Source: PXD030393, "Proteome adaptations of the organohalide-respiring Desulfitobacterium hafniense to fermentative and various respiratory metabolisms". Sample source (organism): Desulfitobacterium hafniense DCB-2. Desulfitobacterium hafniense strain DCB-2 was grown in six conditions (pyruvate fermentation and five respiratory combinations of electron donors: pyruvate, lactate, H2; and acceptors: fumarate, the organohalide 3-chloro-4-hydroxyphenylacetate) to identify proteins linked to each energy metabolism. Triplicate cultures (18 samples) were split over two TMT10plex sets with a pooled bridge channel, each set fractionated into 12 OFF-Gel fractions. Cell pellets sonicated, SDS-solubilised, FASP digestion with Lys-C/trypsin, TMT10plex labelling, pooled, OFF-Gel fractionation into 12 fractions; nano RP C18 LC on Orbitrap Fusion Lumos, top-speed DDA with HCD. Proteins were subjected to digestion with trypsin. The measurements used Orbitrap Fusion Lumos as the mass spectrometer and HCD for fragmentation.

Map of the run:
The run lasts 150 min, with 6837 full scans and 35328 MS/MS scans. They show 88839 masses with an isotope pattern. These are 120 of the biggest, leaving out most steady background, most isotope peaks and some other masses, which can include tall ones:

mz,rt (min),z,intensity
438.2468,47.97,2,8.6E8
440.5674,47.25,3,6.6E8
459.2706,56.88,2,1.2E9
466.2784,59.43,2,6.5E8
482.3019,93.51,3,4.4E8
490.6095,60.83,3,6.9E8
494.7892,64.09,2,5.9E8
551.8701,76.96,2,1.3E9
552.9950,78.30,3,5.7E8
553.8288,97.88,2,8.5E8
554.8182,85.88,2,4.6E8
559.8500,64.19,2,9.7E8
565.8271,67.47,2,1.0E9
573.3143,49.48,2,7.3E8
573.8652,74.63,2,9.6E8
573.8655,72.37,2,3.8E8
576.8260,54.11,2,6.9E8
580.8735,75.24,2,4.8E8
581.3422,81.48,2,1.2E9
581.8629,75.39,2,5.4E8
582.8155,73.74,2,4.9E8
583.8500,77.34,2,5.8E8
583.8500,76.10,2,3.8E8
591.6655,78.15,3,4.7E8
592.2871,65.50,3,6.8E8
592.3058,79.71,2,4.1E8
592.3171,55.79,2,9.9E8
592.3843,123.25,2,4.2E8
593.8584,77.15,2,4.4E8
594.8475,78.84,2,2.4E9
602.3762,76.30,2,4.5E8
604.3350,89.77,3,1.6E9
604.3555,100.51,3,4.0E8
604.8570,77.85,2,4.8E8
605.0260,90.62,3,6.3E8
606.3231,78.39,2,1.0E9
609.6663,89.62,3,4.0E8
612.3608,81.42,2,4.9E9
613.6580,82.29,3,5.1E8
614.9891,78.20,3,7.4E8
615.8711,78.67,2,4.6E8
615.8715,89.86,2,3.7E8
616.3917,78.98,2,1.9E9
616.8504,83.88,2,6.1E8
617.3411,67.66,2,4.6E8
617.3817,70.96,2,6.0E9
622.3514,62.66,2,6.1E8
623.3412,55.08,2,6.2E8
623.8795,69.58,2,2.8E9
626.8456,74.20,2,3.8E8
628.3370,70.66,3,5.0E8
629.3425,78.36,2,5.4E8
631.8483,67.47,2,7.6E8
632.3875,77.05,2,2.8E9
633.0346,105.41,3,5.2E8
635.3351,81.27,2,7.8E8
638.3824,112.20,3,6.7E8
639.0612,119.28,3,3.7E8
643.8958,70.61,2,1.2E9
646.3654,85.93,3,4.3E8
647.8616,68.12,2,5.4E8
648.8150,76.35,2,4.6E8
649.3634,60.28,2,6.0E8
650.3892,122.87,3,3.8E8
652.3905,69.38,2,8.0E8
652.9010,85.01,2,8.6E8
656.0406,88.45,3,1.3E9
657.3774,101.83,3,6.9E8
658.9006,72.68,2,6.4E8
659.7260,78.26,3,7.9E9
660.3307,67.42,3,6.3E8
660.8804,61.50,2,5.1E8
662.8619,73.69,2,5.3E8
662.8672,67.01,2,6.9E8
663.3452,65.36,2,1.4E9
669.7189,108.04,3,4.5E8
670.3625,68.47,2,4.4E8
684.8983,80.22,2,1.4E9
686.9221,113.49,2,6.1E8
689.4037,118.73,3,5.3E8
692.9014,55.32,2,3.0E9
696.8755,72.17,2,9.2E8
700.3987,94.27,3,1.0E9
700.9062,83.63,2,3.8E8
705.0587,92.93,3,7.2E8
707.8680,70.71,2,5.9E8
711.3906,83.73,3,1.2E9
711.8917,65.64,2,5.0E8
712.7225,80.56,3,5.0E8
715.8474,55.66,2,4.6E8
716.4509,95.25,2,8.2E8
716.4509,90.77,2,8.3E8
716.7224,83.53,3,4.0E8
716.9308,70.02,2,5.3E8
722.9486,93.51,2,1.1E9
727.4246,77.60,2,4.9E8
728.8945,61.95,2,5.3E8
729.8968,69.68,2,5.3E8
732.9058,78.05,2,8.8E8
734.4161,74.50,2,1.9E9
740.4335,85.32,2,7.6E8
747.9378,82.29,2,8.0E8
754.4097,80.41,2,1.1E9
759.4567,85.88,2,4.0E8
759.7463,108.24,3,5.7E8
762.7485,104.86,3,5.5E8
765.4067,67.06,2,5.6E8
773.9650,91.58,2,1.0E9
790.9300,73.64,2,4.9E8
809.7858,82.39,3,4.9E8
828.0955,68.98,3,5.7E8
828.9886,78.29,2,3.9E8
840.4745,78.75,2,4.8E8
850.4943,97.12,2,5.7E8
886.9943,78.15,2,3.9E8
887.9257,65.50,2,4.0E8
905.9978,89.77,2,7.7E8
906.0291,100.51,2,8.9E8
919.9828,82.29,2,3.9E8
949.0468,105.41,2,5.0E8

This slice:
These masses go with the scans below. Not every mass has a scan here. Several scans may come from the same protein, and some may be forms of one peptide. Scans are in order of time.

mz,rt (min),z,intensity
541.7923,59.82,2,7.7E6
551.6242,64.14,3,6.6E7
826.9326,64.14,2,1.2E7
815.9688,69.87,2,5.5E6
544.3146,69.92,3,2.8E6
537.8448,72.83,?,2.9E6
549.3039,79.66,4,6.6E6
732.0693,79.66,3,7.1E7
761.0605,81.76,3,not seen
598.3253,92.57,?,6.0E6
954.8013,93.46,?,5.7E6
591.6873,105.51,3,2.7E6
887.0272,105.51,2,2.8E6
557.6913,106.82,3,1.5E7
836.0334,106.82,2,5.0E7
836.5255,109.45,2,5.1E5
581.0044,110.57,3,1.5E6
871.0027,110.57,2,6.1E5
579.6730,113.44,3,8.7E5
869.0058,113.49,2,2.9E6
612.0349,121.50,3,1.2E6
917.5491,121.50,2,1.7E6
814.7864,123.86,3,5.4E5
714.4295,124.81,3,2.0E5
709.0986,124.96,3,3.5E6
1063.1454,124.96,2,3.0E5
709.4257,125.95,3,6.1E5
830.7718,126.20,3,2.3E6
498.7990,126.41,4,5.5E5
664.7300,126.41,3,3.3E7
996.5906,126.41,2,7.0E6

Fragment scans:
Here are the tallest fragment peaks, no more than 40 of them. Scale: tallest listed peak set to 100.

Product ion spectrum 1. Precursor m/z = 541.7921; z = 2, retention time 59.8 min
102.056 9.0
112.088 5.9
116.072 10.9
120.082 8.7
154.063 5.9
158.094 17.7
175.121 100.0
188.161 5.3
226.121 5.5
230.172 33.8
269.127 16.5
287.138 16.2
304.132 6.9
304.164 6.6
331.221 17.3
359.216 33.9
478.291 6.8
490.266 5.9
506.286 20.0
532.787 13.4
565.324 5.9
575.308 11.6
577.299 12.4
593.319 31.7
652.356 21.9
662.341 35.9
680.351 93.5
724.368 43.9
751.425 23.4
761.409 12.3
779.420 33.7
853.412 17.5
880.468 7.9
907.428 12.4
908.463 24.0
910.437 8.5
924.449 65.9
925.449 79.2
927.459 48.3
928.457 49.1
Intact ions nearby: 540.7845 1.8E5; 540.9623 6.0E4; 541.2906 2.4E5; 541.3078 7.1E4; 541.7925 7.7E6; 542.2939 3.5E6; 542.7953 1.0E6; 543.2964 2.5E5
Annotation: 175.121: y1, 304.164: y2, 490.266: y4, 577.299: y5, 724.368: y6, 359.216: b1, 506.286: b2, 593.319: b3, 680.351: b4, 779.420: b5, 908.463: b6, 158.094: y1-NH3, 287.138: y2-NH3, 575.308: b3-H2O, 662.341: b4-H2O, 761.409: b5-H2O, 331.221: a1, 478.291: a2, 565.324: a3, 652.356: a4, 751.425: a5, 880.468: a6, 532.787: precursor-H2O++, 102.056: imm. E, 112.088: imm. R-NH3, 120.082: imm. F, 230.172: tag ion
Proposed sequence: (+229.16)-EFSSVER
Match confidence: very strong
Protein: Methyl-accepting chemotaxis sensory transducer (Dhaf_4393, B8FVJ6)

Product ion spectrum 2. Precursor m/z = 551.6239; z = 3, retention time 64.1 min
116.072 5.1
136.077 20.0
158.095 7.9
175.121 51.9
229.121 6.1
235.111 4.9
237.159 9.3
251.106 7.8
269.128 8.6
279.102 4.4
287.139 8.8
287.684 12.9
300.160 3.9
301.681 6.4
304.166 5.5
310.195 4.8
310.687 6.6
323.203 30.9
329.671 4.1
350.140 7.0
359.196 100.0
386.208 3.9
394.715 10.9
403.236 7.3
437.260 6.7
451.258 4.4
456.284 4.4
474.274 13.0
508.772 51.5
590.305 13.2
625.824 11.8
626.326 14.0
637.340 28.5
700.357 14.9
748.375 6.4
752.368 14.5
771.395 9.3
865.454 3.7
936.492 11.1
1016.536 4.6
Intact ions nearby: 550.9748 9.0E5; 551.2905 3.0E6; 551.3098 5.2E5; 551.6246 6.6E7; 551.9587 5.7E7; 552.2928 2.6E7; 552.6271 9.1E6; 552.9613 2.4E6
Annotation: 175.121: y1, 304.166: y2, 403.236: y3, 474.274: y4, 637.340: y5, 752.368: y6, 865.454: y7, 936.492: y8, 237.159: b2++, 301.681: b3++, 359.196: b4++, 394.715: b5++, 451.258: b6++, 1016.536: b7, 508.772: b7++, 590.305: b8++, 625.824: b9++, 158.095: y1-NH3, 287.139: y2-NH3, 386.208: y3-NH3, 456.284: b2-NH3, 700.357: b4-NH3, 771.395: b5-NH3, 229.121: int(ID), 235.111: int(YA), 251.106: int(DY-CO), 279.102: int(DY), 300.160: int(DAI), 350.140: int(DYA), 136.077: imm. Y, 626.326: b9++ 13C
Proposed sequence: (+229.16)-SREDAIDYAVER
Match confidence: very strong
Protein: Argininosuccinate synthase (argG, B8FWX2)

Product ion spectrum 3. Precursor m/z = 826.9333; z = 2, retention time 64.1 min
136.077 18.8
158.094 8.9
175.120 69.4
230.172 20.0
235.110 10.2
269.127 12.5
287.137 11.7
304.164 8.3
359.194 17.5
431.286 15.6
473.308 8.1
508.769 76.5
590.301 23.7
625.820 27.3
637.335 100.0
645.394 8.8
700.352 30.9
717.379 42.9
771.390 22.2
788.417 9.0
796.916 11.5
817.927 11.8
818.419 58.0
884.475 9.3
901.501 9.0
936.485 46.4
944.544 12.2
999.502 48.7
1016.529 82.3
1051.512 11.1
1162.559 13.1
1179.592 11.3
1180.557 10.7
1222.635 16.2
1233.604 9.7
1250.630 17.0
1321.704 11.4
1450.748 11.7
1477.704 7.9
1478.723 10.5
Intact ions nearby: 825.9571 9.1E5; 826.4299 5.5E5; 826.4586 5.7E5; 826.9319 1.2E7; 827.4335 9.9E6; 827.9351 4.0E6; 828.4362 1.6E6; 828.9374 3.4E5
Same neutral mass as scan 2, in a different charge state and at about the same time. The peaks in common include that scan's b7, b7++, b8++, b9++, y1, y2, y5 and y8.
Annotation: 175.120: y1, 304.164: y2, 637.335: y5, 936.485: y8, 1051.512: y9, 1180.557: y10, 473.308: b2, 717.379: b4, 788.417: b5, 901.501: b6, 1016.529: b7, 508.769: b7++, 1179.592: b8, 590.301: b8++, 1250.630: b9, 625.820: b9++, 158.094: y1-NH3, 287.137: y2-NH3, 700.352: b4-NH3, 771.390: b5-NH3, 884.475: b6-NH3, 999.502: b7-NH3, 1162.559: b8-NH3, 1233.604: b9-NH3, 1222.635: a9, 817.927: precursor-H2O++, 818.419: precursor-NH3++, 235.110: int(YA), 136.077: imm. Y, 230.172: tag ion
Proposed sequence: (+229.16)-SREDAIDYAVER
Match confidence: very strong
Protein: Argininosuccinate synthase (argG, B8FWX2)

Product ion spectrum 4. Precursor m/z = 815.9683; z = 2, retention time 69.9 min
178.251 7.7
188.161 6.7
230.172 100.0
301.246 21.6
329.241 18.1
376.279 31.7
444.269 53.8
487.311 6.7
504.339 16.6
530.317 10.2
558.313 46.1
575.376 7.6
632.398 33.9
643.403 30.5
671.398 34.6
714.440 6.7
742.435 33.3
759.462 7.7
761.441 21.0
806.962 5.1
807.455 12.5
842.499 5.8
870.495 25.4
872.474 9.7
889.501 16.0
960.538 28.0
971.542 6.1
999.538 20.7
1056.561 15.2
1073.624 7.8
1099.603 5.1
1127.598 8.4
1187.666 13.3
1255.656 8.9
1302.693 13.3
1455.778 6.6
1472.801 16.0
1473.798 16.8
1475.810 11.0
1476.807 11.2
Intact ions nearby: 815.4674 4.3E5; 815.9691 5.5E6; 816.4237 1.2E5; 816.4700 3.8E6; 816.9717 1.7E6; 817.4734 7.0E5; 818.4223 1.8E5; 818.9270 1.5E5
Annotation: 376.279: y1, 504.339: y2, 575.376: y3, 632.398: y4, 761.441: y5, 889.501: y6, 960.538: y7, 1073.624: y8, 1187.666: y9, 1302.693: y10, 329.241: b1, 444.269: b2, 558.313: b3, 671.398: b4, 742.435: b5, 870.495: b6, 999.538: b7, 1056.561: b8, 1127.598: b9, 1255.656: b10, 487.311: y2-NH3, 872.474: y6-NH3, 301.246: a1, 530.317: a3, 643.403: a4, 714.440: a5, 842.499: a6, 971.542: a7, 1099.603: a9, 806.962: precursor-H2O++, 807.455: precursor-NH3++, 230.172: tag ion
Proposed sequence: (+229.16)-VDNLAQEGAQK(+229.16)
Match confidence: very strong
Protein: Methyl-accepting chemotaxis sensory transducer (Dhaf_4393, B8FVJ6)

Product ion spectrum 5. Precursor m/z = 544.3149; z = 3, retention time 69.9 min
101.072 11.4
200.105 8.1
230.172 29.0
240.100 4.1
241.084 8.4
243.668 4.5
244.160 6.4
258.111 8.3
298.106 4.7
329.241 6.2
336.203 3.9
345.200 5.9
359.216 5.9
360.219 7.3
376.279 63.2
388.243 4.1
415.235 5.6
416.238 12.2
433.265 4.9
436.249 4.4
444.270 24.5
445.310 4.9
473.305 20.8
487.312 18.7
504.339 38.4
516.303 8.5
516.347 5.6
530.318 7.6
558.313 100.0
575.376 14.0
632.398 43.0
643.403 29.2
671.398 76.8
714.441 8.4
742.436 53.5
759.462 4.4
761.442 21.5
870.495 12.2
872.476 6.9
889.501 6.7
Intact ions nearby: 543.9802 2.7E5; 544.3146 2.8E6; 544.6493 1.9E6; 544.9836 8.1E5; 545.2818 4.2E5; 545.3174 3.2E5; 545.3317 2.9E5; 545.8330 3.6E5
The same neutral mass as scan 4, at another charge and at about the same time. Recurring here: scan 4's b5, b6, y1, y2, y3, y4, y5 and y6.
Annotation: 376.279: y1, 504.339: y2, 575.376: y3, 632.398: y4, 761.442: y5, 889.501: y6, 329.241: b1, 444.270: b2, 558.313: b3, 671.398: b4, 742.436: b5, 870.495: b6, 487.312: y2-NH3, 244.160: y2-NH3++, 872.476: y6-NH3, 436.249: y6-H2O++, 530.318: a3, 643.403: a4, 714.441: a5, 200.105: int(AQ), 240.100: int(QE-H2O), 258.111: int(QE), 101.072: imm. Q, 230.172: tag ion
Proposed sequence: (+229.16)-VDNLAQEGAQK(+229.16)
Match confidence: very strong
Protein: Methyl-accepting chemotaxis sensory transducer (Dhaf_4393, B8FVJ6)

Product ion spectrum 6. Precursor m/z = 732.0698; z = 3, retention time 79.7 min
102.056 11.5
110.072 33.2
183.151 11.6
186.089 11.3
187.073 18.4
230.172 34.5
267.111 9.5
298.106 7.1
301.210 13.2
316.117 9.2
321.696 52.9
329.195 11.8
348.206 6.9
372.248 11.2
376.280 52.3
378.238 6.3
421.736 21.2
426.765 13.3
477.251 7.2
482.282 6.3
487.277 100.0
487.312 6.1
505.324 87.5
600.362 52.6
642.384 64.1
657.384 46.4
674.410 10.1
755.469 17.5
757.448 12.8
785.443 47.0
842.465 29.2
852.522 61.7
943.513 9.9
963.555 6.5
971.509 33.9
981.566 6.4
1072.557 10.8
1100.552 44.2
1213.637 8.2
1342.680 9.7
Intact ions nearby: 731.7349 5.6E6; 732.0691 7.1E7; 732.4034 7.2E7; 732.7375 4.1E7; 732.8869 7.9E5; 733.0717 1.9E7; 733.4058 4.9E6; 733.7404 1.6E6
Annotation: 376.280: y1, 505.324: y2, 642.384: y3, 321.696: y3++, 755.469: y4, 378.238: y4++, 852.522: y5, 426.765: y5++, 981.566: y6, 301.210: b1, 372.248: b2, 487.277: b3, 600.362: b4, 657.384: b5, 785.443: b6, 842.465: b7, 971.509: b8, 1100.552: b9, 1213.637: b10, 1342.680: b11, 487.312: y2-H2O, 963.555: y6-H2O, 482.282: y6-H2O++, 757.448: a6, 943.513: a8, 1072.557: a9, 186.089: int(GQ), 187.073: int(AD), 267.111: int(HE), 298.106: int(GEE-H2O), 316.117: int(GEE), 348.206: int(PLH), 477.251: int(EPLH), 102.056: imm. E, 110.072: imm. H, 230.172: tag ion
Proposed sequence: (+229.16)-AADLGQGEELEPLHEK(+229.16)
Match confidence: very strong
Protein: Argininosuccinate synthase (argG, B8FWX2)

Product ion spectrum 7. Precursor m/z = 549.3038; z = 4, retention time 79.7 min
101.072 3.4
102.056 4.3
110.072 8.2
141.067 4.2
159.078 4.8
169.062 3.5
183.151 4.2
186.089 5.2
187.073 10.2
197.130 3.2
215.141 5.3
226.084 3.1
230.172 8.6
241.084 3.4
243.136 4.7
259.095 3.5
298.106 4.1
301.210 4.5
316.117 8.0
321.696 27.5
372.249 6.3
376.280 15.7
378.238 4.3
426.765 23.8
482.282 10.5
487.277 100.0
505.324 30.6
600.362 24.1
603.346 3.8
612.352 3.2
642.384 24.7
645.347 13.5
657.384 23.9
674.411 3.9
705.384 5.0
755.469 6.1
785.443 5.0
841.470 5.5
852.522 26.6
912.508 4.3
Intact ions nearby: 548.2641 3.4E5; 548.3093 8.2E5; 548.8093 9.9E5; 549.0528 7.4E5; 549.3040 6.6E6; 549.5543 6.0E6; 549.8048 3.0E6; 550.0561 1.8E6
The same neutral mass as scan 6, at another charge and at about the same time. The peaks in common include scan 6's y1, y2, y3, y3++, y4, y4++, y5 and y5++.
Annotation: 376.280: y1, 505.324: y2, 642.384: y3, 321.696: y3++, 755.469: y4, 378.238: y4++, 852.522: y5, 426.765: y5++, 612.352: y8++, 705.384: y10++, 301.210: b1, 372.249: b2, 487.277: b3, 600.362: b4, 657.384: b5, 785.443: b6, 482.282: y6-H2O++, 603.346: y8-H2O++, 159.078: int(AD-CO), 186.089: int(GQ), 187.073: int(AD), 215.141: int(EL-CO), 241.084: int(EE-H2O), 243.136: int(EL), 259.095: int(EE), 298.106: int(GEE-H2O), 316.117: int(GEE), 101.072: imm. Q, 102.056: imm. E, 110.072: imm. H, 230.172: tag ion
Proposed sequence: (+229.16)-AADLGQGEELEPLHEK(+229.16)
Match confidence: very strong
Protein: Argininosuccinate synthase (argG, B8FWX2)

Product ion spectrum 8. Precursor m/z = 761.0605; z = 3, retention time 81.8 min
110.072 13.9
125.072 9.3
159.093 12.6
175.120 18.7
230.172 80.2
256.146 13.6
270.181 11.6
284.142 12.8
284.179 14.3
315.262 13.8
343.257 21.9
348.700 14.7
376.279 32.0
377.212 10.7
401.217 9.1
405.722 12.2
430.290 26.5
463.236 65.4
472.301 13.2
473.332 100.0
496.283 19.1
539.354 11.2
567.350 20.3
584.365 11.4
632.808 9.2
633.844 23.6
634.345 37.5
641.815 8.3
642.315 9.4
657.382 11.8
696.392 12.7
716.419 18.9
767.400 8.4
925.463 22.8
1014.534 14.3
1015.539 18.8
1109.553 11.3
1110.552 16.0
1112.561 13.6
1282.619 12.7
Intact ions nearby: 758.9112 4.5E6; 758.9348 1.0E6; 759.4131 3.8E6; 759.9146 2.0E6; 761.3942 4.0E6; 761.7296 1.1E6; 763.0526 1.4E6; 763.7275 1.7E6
Annotation: 376.279: y1, 473.332: y2, 716.419: y4, 343.257: b1, 430.290: b2, 567.350: b3, 284.179: b3++, 696.392: b4, 348.700: b4++, 377.212: b5++, 405.722: b6++, 925.463: b7, 463.236: b7++, 1282.619: b10, 641.815: b10++, 584.365: y3-H2O, 632.808: b10-H2O++, 315.262: a1, 539.354: a3, 256.146: int(PW-CO), 284.142: int(PW), 110.072: imm. H, 159.093: imm. W, 230.172: tag ion, 642.315: b10++ 13C
Proposed sequence: (+229.16)-LSHEGGDLEDPWNEPK(+229.16)
Match confidence: very strong
Protein: Argininosuccinate synthase (argG, B8FWX2)

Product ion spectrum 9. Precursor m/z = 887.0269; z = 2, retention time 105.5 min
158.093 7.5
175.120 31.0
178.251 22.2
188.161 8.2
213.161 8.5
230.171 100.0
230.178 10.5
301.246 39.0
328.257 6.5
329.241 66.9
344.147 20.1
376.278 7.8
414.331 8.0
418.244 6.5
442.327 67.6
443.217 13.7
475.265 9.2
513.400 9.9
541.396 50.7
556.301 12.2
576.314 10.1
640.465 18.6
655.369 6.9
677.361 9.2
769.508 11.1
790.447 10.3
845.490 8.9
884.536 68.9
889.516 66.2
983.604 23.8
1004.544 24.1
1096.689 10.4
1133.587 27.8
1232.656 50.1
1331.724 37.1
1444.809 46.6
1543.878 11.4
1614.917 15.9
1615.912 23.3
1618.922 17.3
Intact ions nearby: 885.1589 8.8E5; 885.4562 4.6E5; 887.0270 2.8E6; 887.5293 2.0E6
Annotation: 175.120: y1, 418.244: y4, 475.265: y5, 576.314: y6, 677.361: y7, 790.447: y8, 889.516: y9, 1004.544: y10, 1133.587: y11, 1232.656: y12, 1331.724: y13, 1444.809: y14, 329.241: b1, 442.327: b2, 541.396: b3, 640.465: b4, 769.508: b5, 884.536: b6, 983.604: b7, 1096.689: b8, 158.093: y1-NH3, 301.246: a1, 414.331: a2, 513.400: a3, 213.161: int(LV), 344.147: int(VED), 443.217: int(VVED), 230.171: tag ion
Proposed sequence: (+229.16)-VLVVEDVITTGGSVR
Match confidence: very strong
Protein: Orotate phosphoribosyltransferase (pyrE, B8FT06)

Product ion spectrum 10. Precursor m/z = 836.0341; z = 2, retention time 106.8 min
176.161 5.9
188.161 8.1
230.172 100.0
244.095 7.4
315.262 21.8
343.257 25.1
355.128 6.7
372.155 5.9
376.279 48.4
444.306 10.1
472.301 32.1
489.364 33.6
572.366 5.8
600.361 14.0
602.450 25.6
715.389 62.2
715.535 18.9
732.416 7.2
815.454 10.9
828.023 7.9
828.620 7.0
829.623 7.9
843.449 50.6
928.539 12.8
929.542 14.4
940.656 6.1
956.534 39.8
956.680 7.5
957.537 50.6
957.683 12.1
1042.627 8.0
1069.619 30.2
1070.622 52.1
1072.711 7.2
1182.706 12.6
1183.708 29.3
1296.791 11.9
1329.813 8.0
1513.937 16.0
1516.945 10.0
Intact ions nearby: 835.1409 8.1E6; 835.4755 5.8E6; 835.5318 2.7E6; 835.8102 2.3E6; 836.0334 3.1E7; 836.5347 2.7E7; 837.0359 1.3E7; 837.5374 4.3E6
Annotation: 376.279: y1, 489.364: y2, 602.450: y3, 715.535: y4, 828.620: y5, 956.680: y6, 343.257: b1, 472.301: b2, 600.361: b3, 715.389: b4, 843.449: b5, 956.534: b6, 1069.619: b7, 1182.706: b8, 315.262: a1, 444.306: a2, 572.366: a3, 815.454: a5, 928.539: a6, 244.095: int(QD), 372.155: int(QDQ), 230.172: tag ion, 929.542: a6 13C
Proposed sequence: (+229.16)-LEQDQLLLLK(+229.16)
Match confidence: very strong
Protein: Methyl-accepting chemotaxis sensory transducer (Dhaf_4393, B8FVJ6)

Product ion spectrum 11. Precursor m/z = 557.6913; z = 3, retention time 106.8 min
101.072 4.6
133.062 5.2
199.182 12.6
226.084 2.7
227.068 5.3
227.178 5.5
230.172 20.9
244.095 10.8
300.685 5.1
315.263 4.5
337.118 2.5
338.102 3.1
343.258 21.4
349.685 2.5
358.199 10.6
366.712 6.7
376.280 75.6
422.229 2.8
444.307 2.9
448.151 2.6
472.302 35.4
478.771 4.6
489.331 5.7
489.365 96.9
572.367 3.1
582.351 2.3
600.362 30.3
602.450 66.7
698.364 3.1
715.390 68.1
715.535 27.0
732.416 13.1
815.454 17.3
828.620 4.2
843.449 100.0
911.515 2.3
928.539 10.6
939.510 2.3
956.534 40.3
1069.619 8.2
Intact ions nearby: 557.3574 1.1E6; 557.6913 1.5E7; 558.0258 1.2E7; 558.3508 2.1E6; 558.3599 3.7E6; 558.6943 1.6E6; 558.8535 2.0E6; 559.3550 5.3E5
The same neutral mass as scan 10, in a different charge state and at about the same time. The peaks in common include scan 10's b5, b6, b7, y1, y2, y3, y4 and y5.
Annotation: 376.280: y1, 489.365: y2, 602.450: y3, 715.535: y4, 828.620: y5, 343.258: b1, 472.302: b2, 600.362: b3, 715.390: b4, 843.449: b5, 956.534: b6, 1069.619: b7, 582.351: b3-H2O, 698.364: b4-NH3, 939.510: b6-NH3, 315.263: a1, 444.307: a2, 572.367: a3, 815.454: a5, 928.539: a6, 199.182: int(LL-CO), 227.178: int(LL), 244.095: int(QD), 101.072: imm. Q, 230.172: tag ion
Proposed sequence: (+229.16)-LEQDQLLLLK(+229.16)
Match confidence: very strong
Protein: Methyl-accepting chemotaxis sensory transducer (Dhaf_4393, B8FVJ6)

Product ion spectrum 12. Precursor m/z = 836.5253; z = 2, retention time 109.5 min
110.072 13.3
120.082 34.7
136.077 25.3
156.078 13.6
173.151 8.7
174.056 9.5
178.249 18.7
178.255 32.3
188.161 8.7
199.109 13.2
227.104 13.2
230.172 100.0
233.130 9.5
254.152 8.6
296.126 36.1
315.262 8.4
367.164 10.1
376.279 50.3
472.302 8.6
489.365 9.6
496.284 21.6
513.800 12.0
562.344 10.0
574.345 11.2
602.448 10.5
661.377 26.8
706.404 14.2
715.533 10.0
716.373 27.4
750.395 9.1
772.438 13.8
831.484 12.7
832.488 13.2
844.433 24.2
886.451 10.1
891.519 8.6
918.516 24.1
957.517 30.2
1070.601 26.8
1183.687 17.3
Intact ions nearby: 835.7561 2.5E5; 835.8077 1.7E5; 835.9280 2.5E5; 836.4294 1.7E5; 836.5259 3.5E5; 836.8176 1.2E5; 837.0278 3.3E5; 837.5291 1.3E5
Against scan 10, this peptide measures about 0.98 Da heavier. Recurring here: that scan's b2, y1, y2, y3 and y4. Shifted by that mass: that scan's b4 to 716.373, b5 to 844.433, b6 to 957.517, b7 to 1070.601, b8 to 1183.687.
Annotation: 376.279: y1, 489.365: y2, 602.448: y3, 715.533: y4, 472.302: b2, 716.373: b4, 844.433: b5, 957.517: b6, 1070.601: b7, 1183.687: b8, 315.262: a1, 230.172: tag ion
Proposed sequence: (+229.16)-LEQ(+0.98)DQLLLLK(+229.16)
Match confidence: strong
Protein: Methyl-accepting chemotaxis sensory transducer (Dhaf_4393, B8FVJ6)

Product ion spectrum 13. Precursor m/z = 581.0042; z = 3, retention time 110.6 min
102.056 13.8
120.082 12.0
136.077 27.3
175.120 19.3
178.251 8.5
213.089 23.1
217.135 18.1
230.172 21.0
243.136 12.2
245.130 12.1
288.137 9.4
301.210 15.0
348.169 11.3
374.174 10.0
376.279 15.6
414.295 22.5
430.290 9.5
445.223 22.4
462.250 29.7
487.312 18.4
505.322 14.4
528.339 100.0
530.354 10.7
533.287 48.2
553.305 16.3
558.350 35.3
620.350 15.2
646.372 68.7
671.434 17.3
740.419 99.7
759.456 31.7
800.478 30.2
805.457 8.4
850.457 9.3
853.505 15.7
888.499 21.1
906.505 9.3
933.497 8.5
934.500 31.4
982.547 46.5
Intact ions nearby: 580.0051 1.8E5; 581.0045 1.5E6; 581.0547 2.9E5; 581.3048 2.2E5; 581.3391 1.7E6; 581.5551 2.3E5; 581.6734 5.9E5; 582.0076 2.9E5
Annotation: 175.120: y1, 462.250: y3, 533.287: y4, 646.372: y5, 759.456: y6, 888.499: y7, 301.210: b1, 414.295: b2, 528.339: b3, 740.419: b5, 853.505: b6, 982.547: b7, 348.169: y2-NH3, 445.223: y3-NH3, 213.089: int(PD), 243.136: int(LE), 288.137: int(PW(+3.99)), 102.056: imm. E, 230.172: tag ion
Proposed sequence: (+229.16)-ALNPDLEIIAPW(+3.99)R
Match confidence: strong
Protein: Argininosuccinate synthase (argG, B8FWX2)

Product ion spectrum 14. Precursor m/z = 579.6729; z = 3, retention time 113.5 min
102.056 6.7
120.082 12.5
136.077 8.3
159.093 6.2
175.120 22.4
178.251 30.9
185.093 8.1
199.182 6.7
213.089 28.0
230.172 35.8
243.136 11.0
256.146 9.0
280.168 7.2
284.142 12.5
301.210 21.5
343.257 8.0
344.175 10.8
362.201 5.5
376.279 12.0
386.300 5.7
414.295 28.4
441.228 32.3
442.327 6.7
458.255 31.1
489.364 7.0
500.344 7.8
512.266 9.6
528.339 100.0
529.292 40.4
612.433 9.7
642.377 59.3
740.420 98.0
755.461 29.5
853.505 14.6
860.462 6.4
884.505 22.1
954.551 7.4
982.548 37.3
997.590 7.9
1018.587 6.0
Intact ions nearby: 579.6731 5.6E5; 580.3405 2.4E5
Against scan 13, the neutral mass is about 3.99 Da lighter. The peaks in common include that scan's b1, b2, b3, b5, b6, b7 and y1. Moved by the same mass: scan 13's y3 to 458.255, y4 to 529.292, y5 to 642.377, y6 to 755.461, y7 to 884.505.
Annotation: 175.120: y1, 458.255: y3, 529.292: y4, 642.377: y5, 755.461: y6, 884.505: y7, 997.590: y8, 301.210: b1, 414.295: b2, 528.339: b3, 740.420: b5, 853.505: b6, 982.548: b7, 344.175: y2-NH3, 441.228: y3-NH3, 512.266: y4-NH3, 386.300: a2, 500.344: a3, 954.551: a7, 185.093: int(PD-CO), 213.089: int(PD), 243.136: int(LE), 256.146: int(PW-CO), 284.142: int(PW), 102.056: imm. E, 159.093: imm. W, 230.172: tag ion
Proposed sequence: (+229.16)-ALNPDLEIIAPWR
Match confidence: very strong
Protein: Argininosuccinate synthase (argG, B8FWX2)

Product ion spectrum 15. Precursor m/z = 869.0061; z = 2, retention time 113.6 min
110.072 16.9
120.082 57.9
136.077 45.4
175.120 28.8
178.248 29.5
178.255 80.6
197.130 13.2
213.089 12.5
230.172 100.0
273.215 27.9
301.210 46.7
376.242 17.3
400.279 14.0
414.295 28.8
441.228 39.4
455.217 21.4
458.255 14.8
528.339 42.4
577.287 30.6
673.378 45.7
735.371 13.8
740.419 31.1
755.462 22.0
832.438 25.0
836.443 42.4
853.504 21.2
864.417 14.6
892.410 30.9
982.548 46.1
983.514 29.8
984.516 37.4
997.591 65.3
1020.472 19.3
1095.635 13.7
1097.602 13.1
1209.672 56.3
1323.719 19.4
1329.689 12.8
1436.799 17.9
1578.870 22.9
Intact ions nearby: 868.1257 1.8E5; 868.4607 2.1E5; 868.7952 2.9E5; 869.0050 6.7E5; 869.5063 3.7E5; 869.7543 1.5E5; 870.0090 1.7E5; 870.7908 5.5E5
Same neutral mass as scan 14, at another charge and at about the same time. Recurring here: scan 14's b3, b5, b6, b7, y1, y3, y6 and y8.
Annotation: 175.120: y1, 458.255: y3, 755.462: y6, 997.591: y8, 1209.672: y10, 1323.719: y11, 1436.799: y12, 301.210: b1, 414.295: b2, 528.339: b3, 740.419: b5, 853.504: b6, 982.548: b7, 1095.635: b8, 441.228: y3-NH3, 273.215: a1, 213.089: int(PD), 455.217: int(PDLE), 230.172: tag ion
Proposed sequence: (+229.16)-ALNPDLEIIAPWR
Match confidence: very strong
Protein: Argininosuccinate synthase (argG, B8FWX2)

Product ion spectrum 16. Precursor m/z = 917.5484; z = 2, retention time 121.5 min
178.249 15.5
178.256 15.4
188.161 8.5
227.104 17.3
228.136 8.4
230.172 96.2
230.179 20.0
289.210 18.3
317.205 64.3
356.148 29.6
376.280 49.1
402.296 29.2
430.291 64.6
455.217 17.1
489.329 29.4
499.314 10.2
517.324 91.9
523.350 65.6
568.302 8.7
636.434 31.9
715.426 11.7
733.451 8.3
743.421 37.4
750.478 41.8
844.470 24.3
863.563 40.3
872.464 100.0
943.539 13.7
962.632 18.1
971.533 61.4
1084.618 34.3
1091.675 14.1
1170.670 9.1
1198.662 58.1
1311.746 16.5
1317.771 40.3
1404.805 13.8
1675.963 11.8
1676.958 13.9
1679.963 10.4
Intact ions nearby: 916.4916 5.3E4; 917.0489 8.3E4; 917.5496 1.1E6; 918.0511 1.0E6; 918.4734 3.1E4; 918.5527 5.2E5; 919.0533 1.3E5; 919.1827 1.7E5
Annotation: 376.280: y1, 523.350: y2, 636.434: y3, 750.478: y4, 863.563: y5, 962.632: y6, 1091.675: y7, 1317.771: y9, 1404.805: y10, 317.205: b1, 430.291: b2, 517.324: b3, 743.421: b5, 872.464: b6, 971.533: b7, 1084.618: b8, 1198.662: b9, 1311.746: b10, 733.451: y4-NH3, 499.314: b3-H2O, 289.210: a1, 402.296: a2, 489.329: a3, 715.426: a5, 844.470: a6, 943.539: a7, 1170.670: a9, 227.104: int(PE), 228.136: int(LN), 356.148: int(PEE), 455.217: int(PEEV), 568.302: int(PEEVL), 230.172: tag ion
Proposed sequence: (+229.16)-SLSPEEVLNIFK(+229.16)
Match confidence: very strong
Protein: Orotate phosphoribosyltransferase (pyrE, B8FT06)

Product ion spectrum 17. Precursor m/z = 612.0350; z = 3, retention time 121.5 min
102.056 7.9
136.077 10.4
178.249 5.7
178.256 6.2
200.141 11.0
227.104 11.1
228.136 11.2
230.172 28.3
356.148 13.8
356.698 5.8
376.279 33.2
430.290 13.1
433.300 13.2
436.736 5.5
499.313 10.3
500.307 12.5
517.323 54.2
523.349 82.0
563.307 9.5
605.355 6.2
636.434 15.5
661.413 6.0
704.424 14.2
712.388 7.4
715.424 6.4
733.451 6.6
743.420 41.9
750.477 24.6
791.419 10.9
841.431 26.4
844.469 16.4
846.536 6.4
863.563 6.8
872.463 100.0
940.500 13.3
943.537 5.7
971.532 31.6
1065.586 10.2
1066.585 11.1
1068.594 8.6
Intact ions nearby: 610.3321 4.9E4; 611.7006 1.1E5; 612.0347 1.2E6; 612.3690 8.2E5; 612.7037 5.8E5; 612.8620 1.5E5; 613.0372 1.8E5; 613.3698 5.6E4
The same neutral mass as scan 16, in a different charge state and at about the same time. Recurring here: that scan's b5, b6, b7, y1, y2, y3, y4 and y5.
Annotation: 376.279: y1, 523.349: y2, 636.434: y3, 750.477: y4, 863.563: y5, 430.290: b2, 517.323: b3, 743.420: b5, 872.463: b6, 971.532: b7, 733.451: y4-NH3, 846.536: y5-NH3, 499.313: b3-H2O, 715.424: a5, 844.469: a6, 943.537: a7, 200.141: int(LN-CO), 227.104: int(PE), 228.136: int(LN), 356.148: int(PEE), 102.056: imm. E, 230.172: tag ion
Proposed sequence: (+229.16)-SLSPEEVLNIFK(+229.16)
Match confidence: very strong
Protein: Orotate phosphoribosyltransferase (pyrE, B8FT06)

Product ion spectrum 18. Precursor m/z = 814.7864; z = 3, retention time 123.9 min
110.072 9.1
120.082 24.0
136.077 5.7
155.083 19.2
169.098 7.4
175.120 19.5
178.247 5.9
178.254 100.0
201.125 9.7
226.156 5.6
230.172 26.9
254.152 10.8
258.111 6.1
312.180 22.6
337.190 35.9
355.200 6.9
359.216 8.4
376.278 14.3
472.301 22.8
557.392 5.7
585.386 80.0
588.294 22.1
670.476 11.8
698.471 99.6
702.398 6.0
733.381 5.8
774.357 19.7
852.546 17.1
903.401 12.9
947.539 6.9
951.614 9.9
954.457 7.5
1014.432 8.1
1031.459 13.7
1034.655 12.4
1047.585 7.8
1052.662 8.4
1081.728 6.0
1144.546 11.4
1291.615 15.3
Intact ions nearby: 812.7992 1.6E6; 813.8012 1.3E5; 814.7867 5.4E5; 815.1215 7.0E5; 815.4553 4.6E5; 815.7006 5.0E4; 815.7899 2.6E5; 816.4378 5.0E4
Annotation: 175.120: y1, 312.180: y2, 588.294: y4, 774.357: y6, 903.401: y7, 1031.459: y8, 1144.546: y9, 1291.615: y10, 359.216: b1, 472.301: b2, 585.386: b3, 698.471: b4, 852.546: b6, 951.614: b7, 1052.662: b8, 1014.432: y8-NH3, 1034.655: b8-H2O, 557.392: a3, 670.476: a4, 155.083: int(PG), 201.125: int(VT), 254.152: int(PGV), 258.111: int(QE), 355.200: int(PGVT), 110.072: imm. H, 120.082: imm. F, 230.172: tag ion
Proposed sequence: (+229.16)-ELLIPGVTVFLQEADFEHR
Match confidence: very strong
Protein: Sugar fermentation stimulation protein homolog (sfsA, B8FZM2)

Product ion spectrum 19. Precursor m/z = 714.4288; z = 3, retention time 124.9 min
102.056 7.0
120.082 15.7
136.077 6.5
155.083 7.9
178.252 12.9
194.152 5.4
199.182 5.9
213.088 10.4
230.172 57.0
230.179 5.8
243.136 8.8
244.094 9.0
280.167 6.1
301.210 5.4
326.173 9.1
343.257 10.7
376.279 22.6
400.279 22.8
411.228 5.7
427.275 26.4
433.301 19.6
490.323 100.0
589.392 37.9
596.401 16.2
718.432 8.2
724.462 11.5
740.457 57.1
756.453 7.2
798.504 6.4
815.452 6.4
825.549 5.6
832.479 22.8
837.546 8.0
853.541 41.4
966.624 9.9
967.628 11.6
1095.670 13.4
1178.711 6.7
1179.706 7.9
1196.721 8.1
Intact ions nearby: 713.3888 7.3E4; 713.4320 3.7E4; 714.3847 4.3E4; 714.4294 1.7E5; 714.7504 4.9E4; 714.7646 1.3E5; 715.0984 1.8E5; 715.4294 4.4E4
Annotation: nothing assigned
Proposed sequence: no peptide assigned

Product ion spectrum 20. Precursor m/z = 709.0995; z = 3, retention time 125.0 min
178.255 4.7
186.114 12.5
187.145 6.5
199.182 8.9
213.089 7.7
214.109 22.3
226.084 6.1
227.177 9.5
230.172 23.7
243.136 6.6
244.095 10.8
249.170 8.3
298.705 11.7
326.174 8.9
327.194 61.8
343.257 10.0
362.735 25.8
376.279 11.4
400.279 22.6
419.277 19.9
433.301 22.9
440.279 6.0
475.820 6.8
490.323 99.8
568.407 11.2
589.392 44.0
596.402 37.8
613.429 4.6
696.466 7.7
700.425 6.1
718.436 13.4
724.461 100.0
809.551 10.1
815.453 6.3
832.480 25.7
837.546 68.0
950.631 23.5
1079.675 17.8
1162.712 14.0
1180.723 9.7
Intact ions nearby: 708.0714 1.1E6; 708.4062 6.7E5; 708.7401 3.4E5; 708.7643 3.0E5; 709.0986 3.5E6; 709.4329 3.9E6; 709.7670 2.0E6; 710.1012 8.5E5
Annotation: 376.279: y1, 433.301: y2, 490.323: y3, 589.392: y4, 718.436: y5, 832.480: y6, 343.257: b1, 400.279: b2, 596.402: b4, 724.461: b5, 837.546: b6, 950.631: b7, 1079.675: b8, 1180.723: b9, 700.425: y5-H2O, 815.453: y6-NH3, 1162.712: b9-H2O, 568.407: a4, 696.466: a5, 809.551: a6, 199.182: int(LL-CO), 226.084: int(NE-H2O), 227.177: int(LL), 243.136: int(LE), 244.095: int(NE), 230.172: tag ion
Proposed sequence: (+229.16)-LGPVQLLETLNEVGGK(+229.16)
Match confidence: very strong
Protein: Argininosuccinate synthase (argG, B8FWX2)

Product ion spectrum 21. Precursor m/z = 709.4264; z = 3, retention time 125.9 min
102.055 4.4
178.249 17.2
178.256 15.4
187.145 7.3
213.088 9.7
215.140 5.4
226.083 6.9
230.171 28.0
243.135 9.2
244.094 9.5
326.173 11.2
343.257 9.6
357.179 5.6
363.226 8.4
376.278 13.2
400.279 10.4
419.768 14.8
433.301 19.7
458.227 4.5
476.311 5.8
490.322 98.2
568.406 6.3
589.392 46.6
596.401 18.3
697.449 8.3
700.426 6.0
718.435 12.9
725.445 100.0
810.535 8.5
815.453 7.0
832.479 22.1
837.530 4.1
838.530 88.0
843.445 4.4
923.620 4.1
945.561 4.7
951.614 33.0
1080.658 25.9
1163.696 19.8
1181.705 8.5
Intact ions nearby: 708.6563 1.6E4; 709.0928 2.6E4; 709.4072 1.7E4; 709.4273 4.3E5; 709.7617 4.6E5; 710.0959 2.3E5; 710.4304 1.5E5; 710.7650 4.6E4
Against scan 20, the neutral mass is about 0.98 Da heavier. The peaks in common include that scan's b2, b4, y1, y2, y3, y4, y5 and y6. Moved by the same mass: scan 20's b5 to 725.445, b6 to 838.530, b7 to 951.614, b8 to 1080.658, b9 to 1181.705.
Annotation: 376.278: y1, 433.301: y2, 490.322: y3, 589.392: y4, 718.435: y5, 832.479: y6, 945.561: y7, 343.257: b1, 400.279: b2, 596.401: b4, 725.445: b5, 838.530: b6, 951.614: b7, 1080.658: b8, 1181.705: b9, 700.426: y5-H2O, 815.453: y6-NH3, 1163.696: b9-H2O, 568.406: a4, 697.449: a5, 810.535: a6, 923.620: a7, 187.145: int(TL-CO), 215.140: int(TL), 226.083: int(NE-H2O), 243.135: int(Q(+0.98)L), 244.094: int(NE), 326.173: int(PVQ(+0.98)), 357.179: int(LNE), 458.227: int(ETLN), 102.055: imm. E, 230.171: tag ion
Proposed sequence: (+229.16)-LGPVQ(+0.98)LLETLNEVGGK(+229.16)
Match confidence: very strong
Protein: Argininosuccinate synthase (argG, B8FWX2)

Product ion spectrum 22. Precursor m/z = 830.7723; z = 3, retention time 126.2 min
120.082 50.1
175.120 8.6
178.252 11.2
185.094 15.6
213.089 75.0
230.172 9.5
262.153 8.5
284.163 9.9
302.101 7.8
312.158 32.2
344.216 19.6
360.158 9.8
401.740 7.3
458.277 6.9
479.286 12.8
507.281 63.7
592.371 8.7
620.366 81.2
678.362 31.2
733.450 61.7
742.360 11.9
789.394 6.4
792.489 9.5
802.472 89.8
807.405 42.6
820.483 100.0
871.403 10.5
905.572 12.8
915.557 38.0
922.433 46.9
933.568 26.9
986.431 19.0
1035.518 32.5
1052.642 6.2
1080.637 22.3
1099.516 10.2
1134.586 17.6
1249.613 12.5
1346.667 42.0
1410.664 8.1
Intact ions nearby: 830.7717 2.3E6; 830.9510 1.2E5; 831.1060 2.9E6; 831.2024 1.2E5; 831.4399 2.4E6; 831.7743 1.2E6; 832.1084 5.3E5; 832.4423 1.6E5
Annotation: 175.120: y1, 262.153: y2, 742.360: y6, 871.403: y7, 986.431: y8, 1099.516: y9, 1410.664: y12, 344.216: b1, 507.281: b2, 620.366: b3, 733.450: b4, 820.483: b5, 933.568: b6, 1080.637: b7, 458.277: y4-CH4SO, 678.362: y6-CH4SO, 807.405: y7-CH4SO, 922.433: y8-CH4SO, 1035.518: y9-CH4SO, 1134.586: y10-CH4SO, 1249.613: y11-CH4SO, 1346.667: y12-CH4SO, 802.472: b5-H2O, 915.557: b6-H2O, 479.286: a2, 592.371: a3, 792.489: a5, 905.572: a6, 1052.642: a7, 185.094: int(PD-CO), 213.089: int(PD), 302.101: int(DEG), 312.158: int(PDV), 360.158: int(FPD), 120.082: imm. F, 230.172: tag ion
Proposed sequence: (+229.16)-NYLLSIFPDVIDEGYIM(+15.99)SR
Match confidence: very strong
Protein: Methyl-accepting chemotaxis sensory transducer (Dhaf_4393, B8FVJ6)

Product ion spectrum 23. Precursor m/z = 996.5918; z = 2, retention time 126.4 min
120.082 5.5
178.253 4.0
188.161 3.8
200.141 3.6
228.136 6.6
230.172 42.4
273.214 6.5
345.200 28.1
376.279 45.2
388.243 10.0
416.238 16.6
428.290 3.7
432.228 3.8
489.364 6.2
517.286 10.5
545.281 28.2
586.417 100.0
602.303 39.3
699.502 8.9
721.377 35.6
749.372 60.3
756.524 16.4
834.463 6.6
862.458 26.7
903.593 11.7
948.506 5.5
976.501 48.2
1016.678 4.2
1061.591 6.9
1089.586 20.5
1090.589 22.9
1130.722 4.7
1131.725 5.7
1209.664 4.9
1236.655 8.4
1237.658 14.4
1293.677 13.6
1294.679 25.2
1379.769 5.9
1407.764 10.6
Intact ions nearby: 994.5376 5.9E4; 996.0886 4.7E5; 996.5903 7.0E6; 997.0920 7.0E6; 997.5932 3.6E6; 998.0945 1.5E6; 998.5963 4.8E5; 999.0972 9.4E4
Annotation: 376.279: y1, 489.364: y2, 586.417: y3, 699.502: y4, 756.524: y5, 903.593: y6, 1016.678: y7, 1130.722: y8, 345.200: b1, 416.238: b2, 545.281: b3, 602.303: b4, 749.372: b5, 862.458: b6, 976.501: b7, 1089.586: b8, 1236.655: b9, 1293.677: b10, 388.243: a2, 517.286: a3, 721.377: a5, 834.463: a6, 948.506: a7, 1061.591: a8, 200.141: int(IN-CO), 228.136: int(IN), 432.228: int(GFIN), 120.082: imm. F, 230.172: tag ion, 1090.589: b8 13C, 1131.725: y8 13C
Proposed sequence: (+229.16)-DAEGFINLFGLPLK(+229.16)
Match confidence: very strong
Protein: Argininosuccinate synthase (argG, B8FWX2)

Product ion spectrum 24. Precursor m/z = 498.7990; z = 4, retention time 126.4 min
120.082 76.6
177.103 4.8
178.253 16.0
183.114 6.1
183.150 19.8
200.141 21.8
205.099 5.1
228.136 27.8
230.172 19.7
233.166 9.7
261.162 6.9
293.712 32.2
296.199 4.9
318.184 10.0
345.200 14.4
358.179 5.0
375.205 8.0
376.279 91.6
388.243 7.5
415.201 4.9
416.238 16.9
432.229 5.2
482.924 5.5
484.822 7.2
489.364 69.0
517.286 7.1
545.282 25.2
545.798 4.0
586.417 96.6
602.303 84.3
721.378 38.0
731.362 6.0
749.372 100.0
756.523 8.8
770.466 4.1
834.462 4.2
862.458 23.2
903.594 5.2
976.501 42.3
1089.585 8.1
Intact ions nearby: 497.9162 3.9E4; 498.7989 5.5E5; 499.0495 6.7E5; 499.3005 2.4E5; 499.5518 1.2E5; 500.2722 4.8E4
The same neutral mass as scan 23, in a different charge state and at about the same time. Recurring here: scan 23's b6, b7, b8, y1, y2, y3, y5 and y6.
Annotation: 376.279: y1, 489.364: y2, 586.417: y3, 293.712: y3++, 756.523: y5, 903.594: y6, 345.200: b1, 416.238: b2, 545.282: b3, 602.303: b4, 749.372: b5, 862.458: b6, 976.501: b7, 1089.585: b8, 731.362: b5-H2O, 388.243: a2, 517.286: a3, 721.378: a5, 834.462: a6, 177.103: int(GF-CO), 200.141: int(IN-CO), 205.099: int(GF), 228.136: int(IN), 233.166: int(FI-CO), 261.162: int(FI), 318.184: int(GFI), 375.205: int(FIN), 432.229: int(GFIN), 120.082: imm. F, 230.172: tag ion
Proposed sequence: (+229.16)-DAEGFINLFGLPLK(+229.16)
Match confidence: very strong
Protein: Argininosuccinate synthase (argG, B8FWX2)

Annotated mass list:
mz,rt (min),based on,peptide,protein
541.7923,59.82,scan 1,(+229.16)-EFSSVER,Methyl-accepting chemotaxis sensory transducer (B8FVJ6)
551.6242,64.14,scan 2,(+229.16)-SREDAIDYAVER,argG
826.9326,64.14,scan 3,(+229.16)-SREDAIDYAVER,argG
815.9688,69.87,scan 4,(+229.16)-VDNLAQEGAQK(+229.16),Methyl-accepting chemotaxis sensory transducer (B8FVJ6)
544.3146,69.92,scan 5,(+229.16)-VDNLAQEGAQK(+229.16),Methyl-accepting chemotaxis sensory transducer (B8FVJ6)
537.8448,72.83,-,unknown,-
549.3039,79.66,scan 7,(+229.16)-AADLGQGEELEPLHEK(+229.16),argG
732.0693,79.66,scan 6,(+229.16)-AADLGQGEELEPLHEK(+229.16),argG
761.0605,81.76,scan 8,(+229.16)-LSHEGGDLEDPWNEPK(+229.16),argG
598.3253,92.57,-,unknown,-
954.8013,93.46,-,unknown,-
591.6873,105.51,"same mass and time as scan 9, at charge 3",(+229.16)-VLVVEDVITTGGSVR,pyrE
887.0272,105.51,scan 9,(+229.16)-VLVVEDVITTGGSVR,pyrE
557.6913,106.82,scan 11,(+229.16)-LEQDQLLLLK(+229.16),Methyl-accepting chemotaxis sensory transducer (B8FVJ6)
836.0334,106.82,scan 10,(+229.16)-LEQDQLLLLK(+229.16),Methyl-accepting chemotaxis sensory transducer (B8FVJ6)
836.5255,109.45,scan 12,(+229.16)-LEQ(+0.98)DQLLLLK(+229.16),Methyl-accepting chemotaxis sensory transducer (B8FVJ6)
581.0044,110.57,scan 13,(+229.16)-ALNPDLEIIAPW(+3.99)R,argG
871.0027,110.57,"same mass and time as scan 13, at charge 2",(+229.16)-ALNPDLEIIAPW(+3.99)R,argG
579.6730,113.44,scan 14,(+229.16)-ALNPDLEIIAPWR,argG
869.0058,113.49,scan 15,(+229.16)-ALNPDLEIIAPWR,argG
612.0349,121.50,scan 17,(+229.16)-SLSPEEVLNIFK(+229.16),pyrE
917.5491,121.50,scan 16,(+229.16)-SLSPEEVLNIFK(+229.16),pyrE
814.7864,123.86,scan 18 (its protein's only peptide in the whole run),(+229.16)-ELLIPGVTVFLQEADFEHR,sfsA (rests on one peptide)
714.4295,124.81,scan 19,unknown,-
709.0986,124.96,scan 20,(+229.16)-LGPVQLLETLNEVGGK(+229.16),argG
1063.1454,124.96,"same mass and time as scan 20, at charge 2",(+229.16)-LGPVQLLETLNEVGGK(+229.16),argG
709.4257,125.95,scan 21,(+229.16)-LGPVQ(+0.98)LLETLNEVGGK(+229.16),argG
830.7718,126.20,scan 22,(+229.16)-NYLLSIFPDVIDEGYIM(+15.99)SR,Methyl-accepting chemotaxis sensory transducer (B8FVJ6)
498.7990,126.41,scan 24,(+229.16)-DAEGFINLFGLPLK(+229.16),argG
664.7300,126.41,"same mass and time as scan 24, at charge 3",(+229.16)-DAEGFINLFGLPLK(+229.16),argG
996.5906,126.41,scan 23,(+229.16)-DAEGFINLFGLPLK(+229.16),argG

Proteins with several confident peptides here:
- Scans 1, 4, 5, 10, 11, 12 and 22: 4 peptides of Methyl-accepting chemotaxis sensory transducer (Dhaf_4393, B8FVJ6). These scans cover residues 18-27, 60-66, 73-91 and 226-236 of its 415 residues.
- Scans 2, 3, 6, 7, 8, 13, 14, 15, 20, 21, 23 and 24: 6 peptides of Argininosuccinate synthase (argG, B8FWX2). These scans cover residues 33-48, 132-144, 150-161, 182-197, 234-249 and 376-389 of its 401 residues.
- Scans 9, 16 and 17: 2 peptides of Orotate phosphoribosyltransferase (pyrE, B8FT06). These scans cover residues 7-18 and 117-131 of its 201 residues.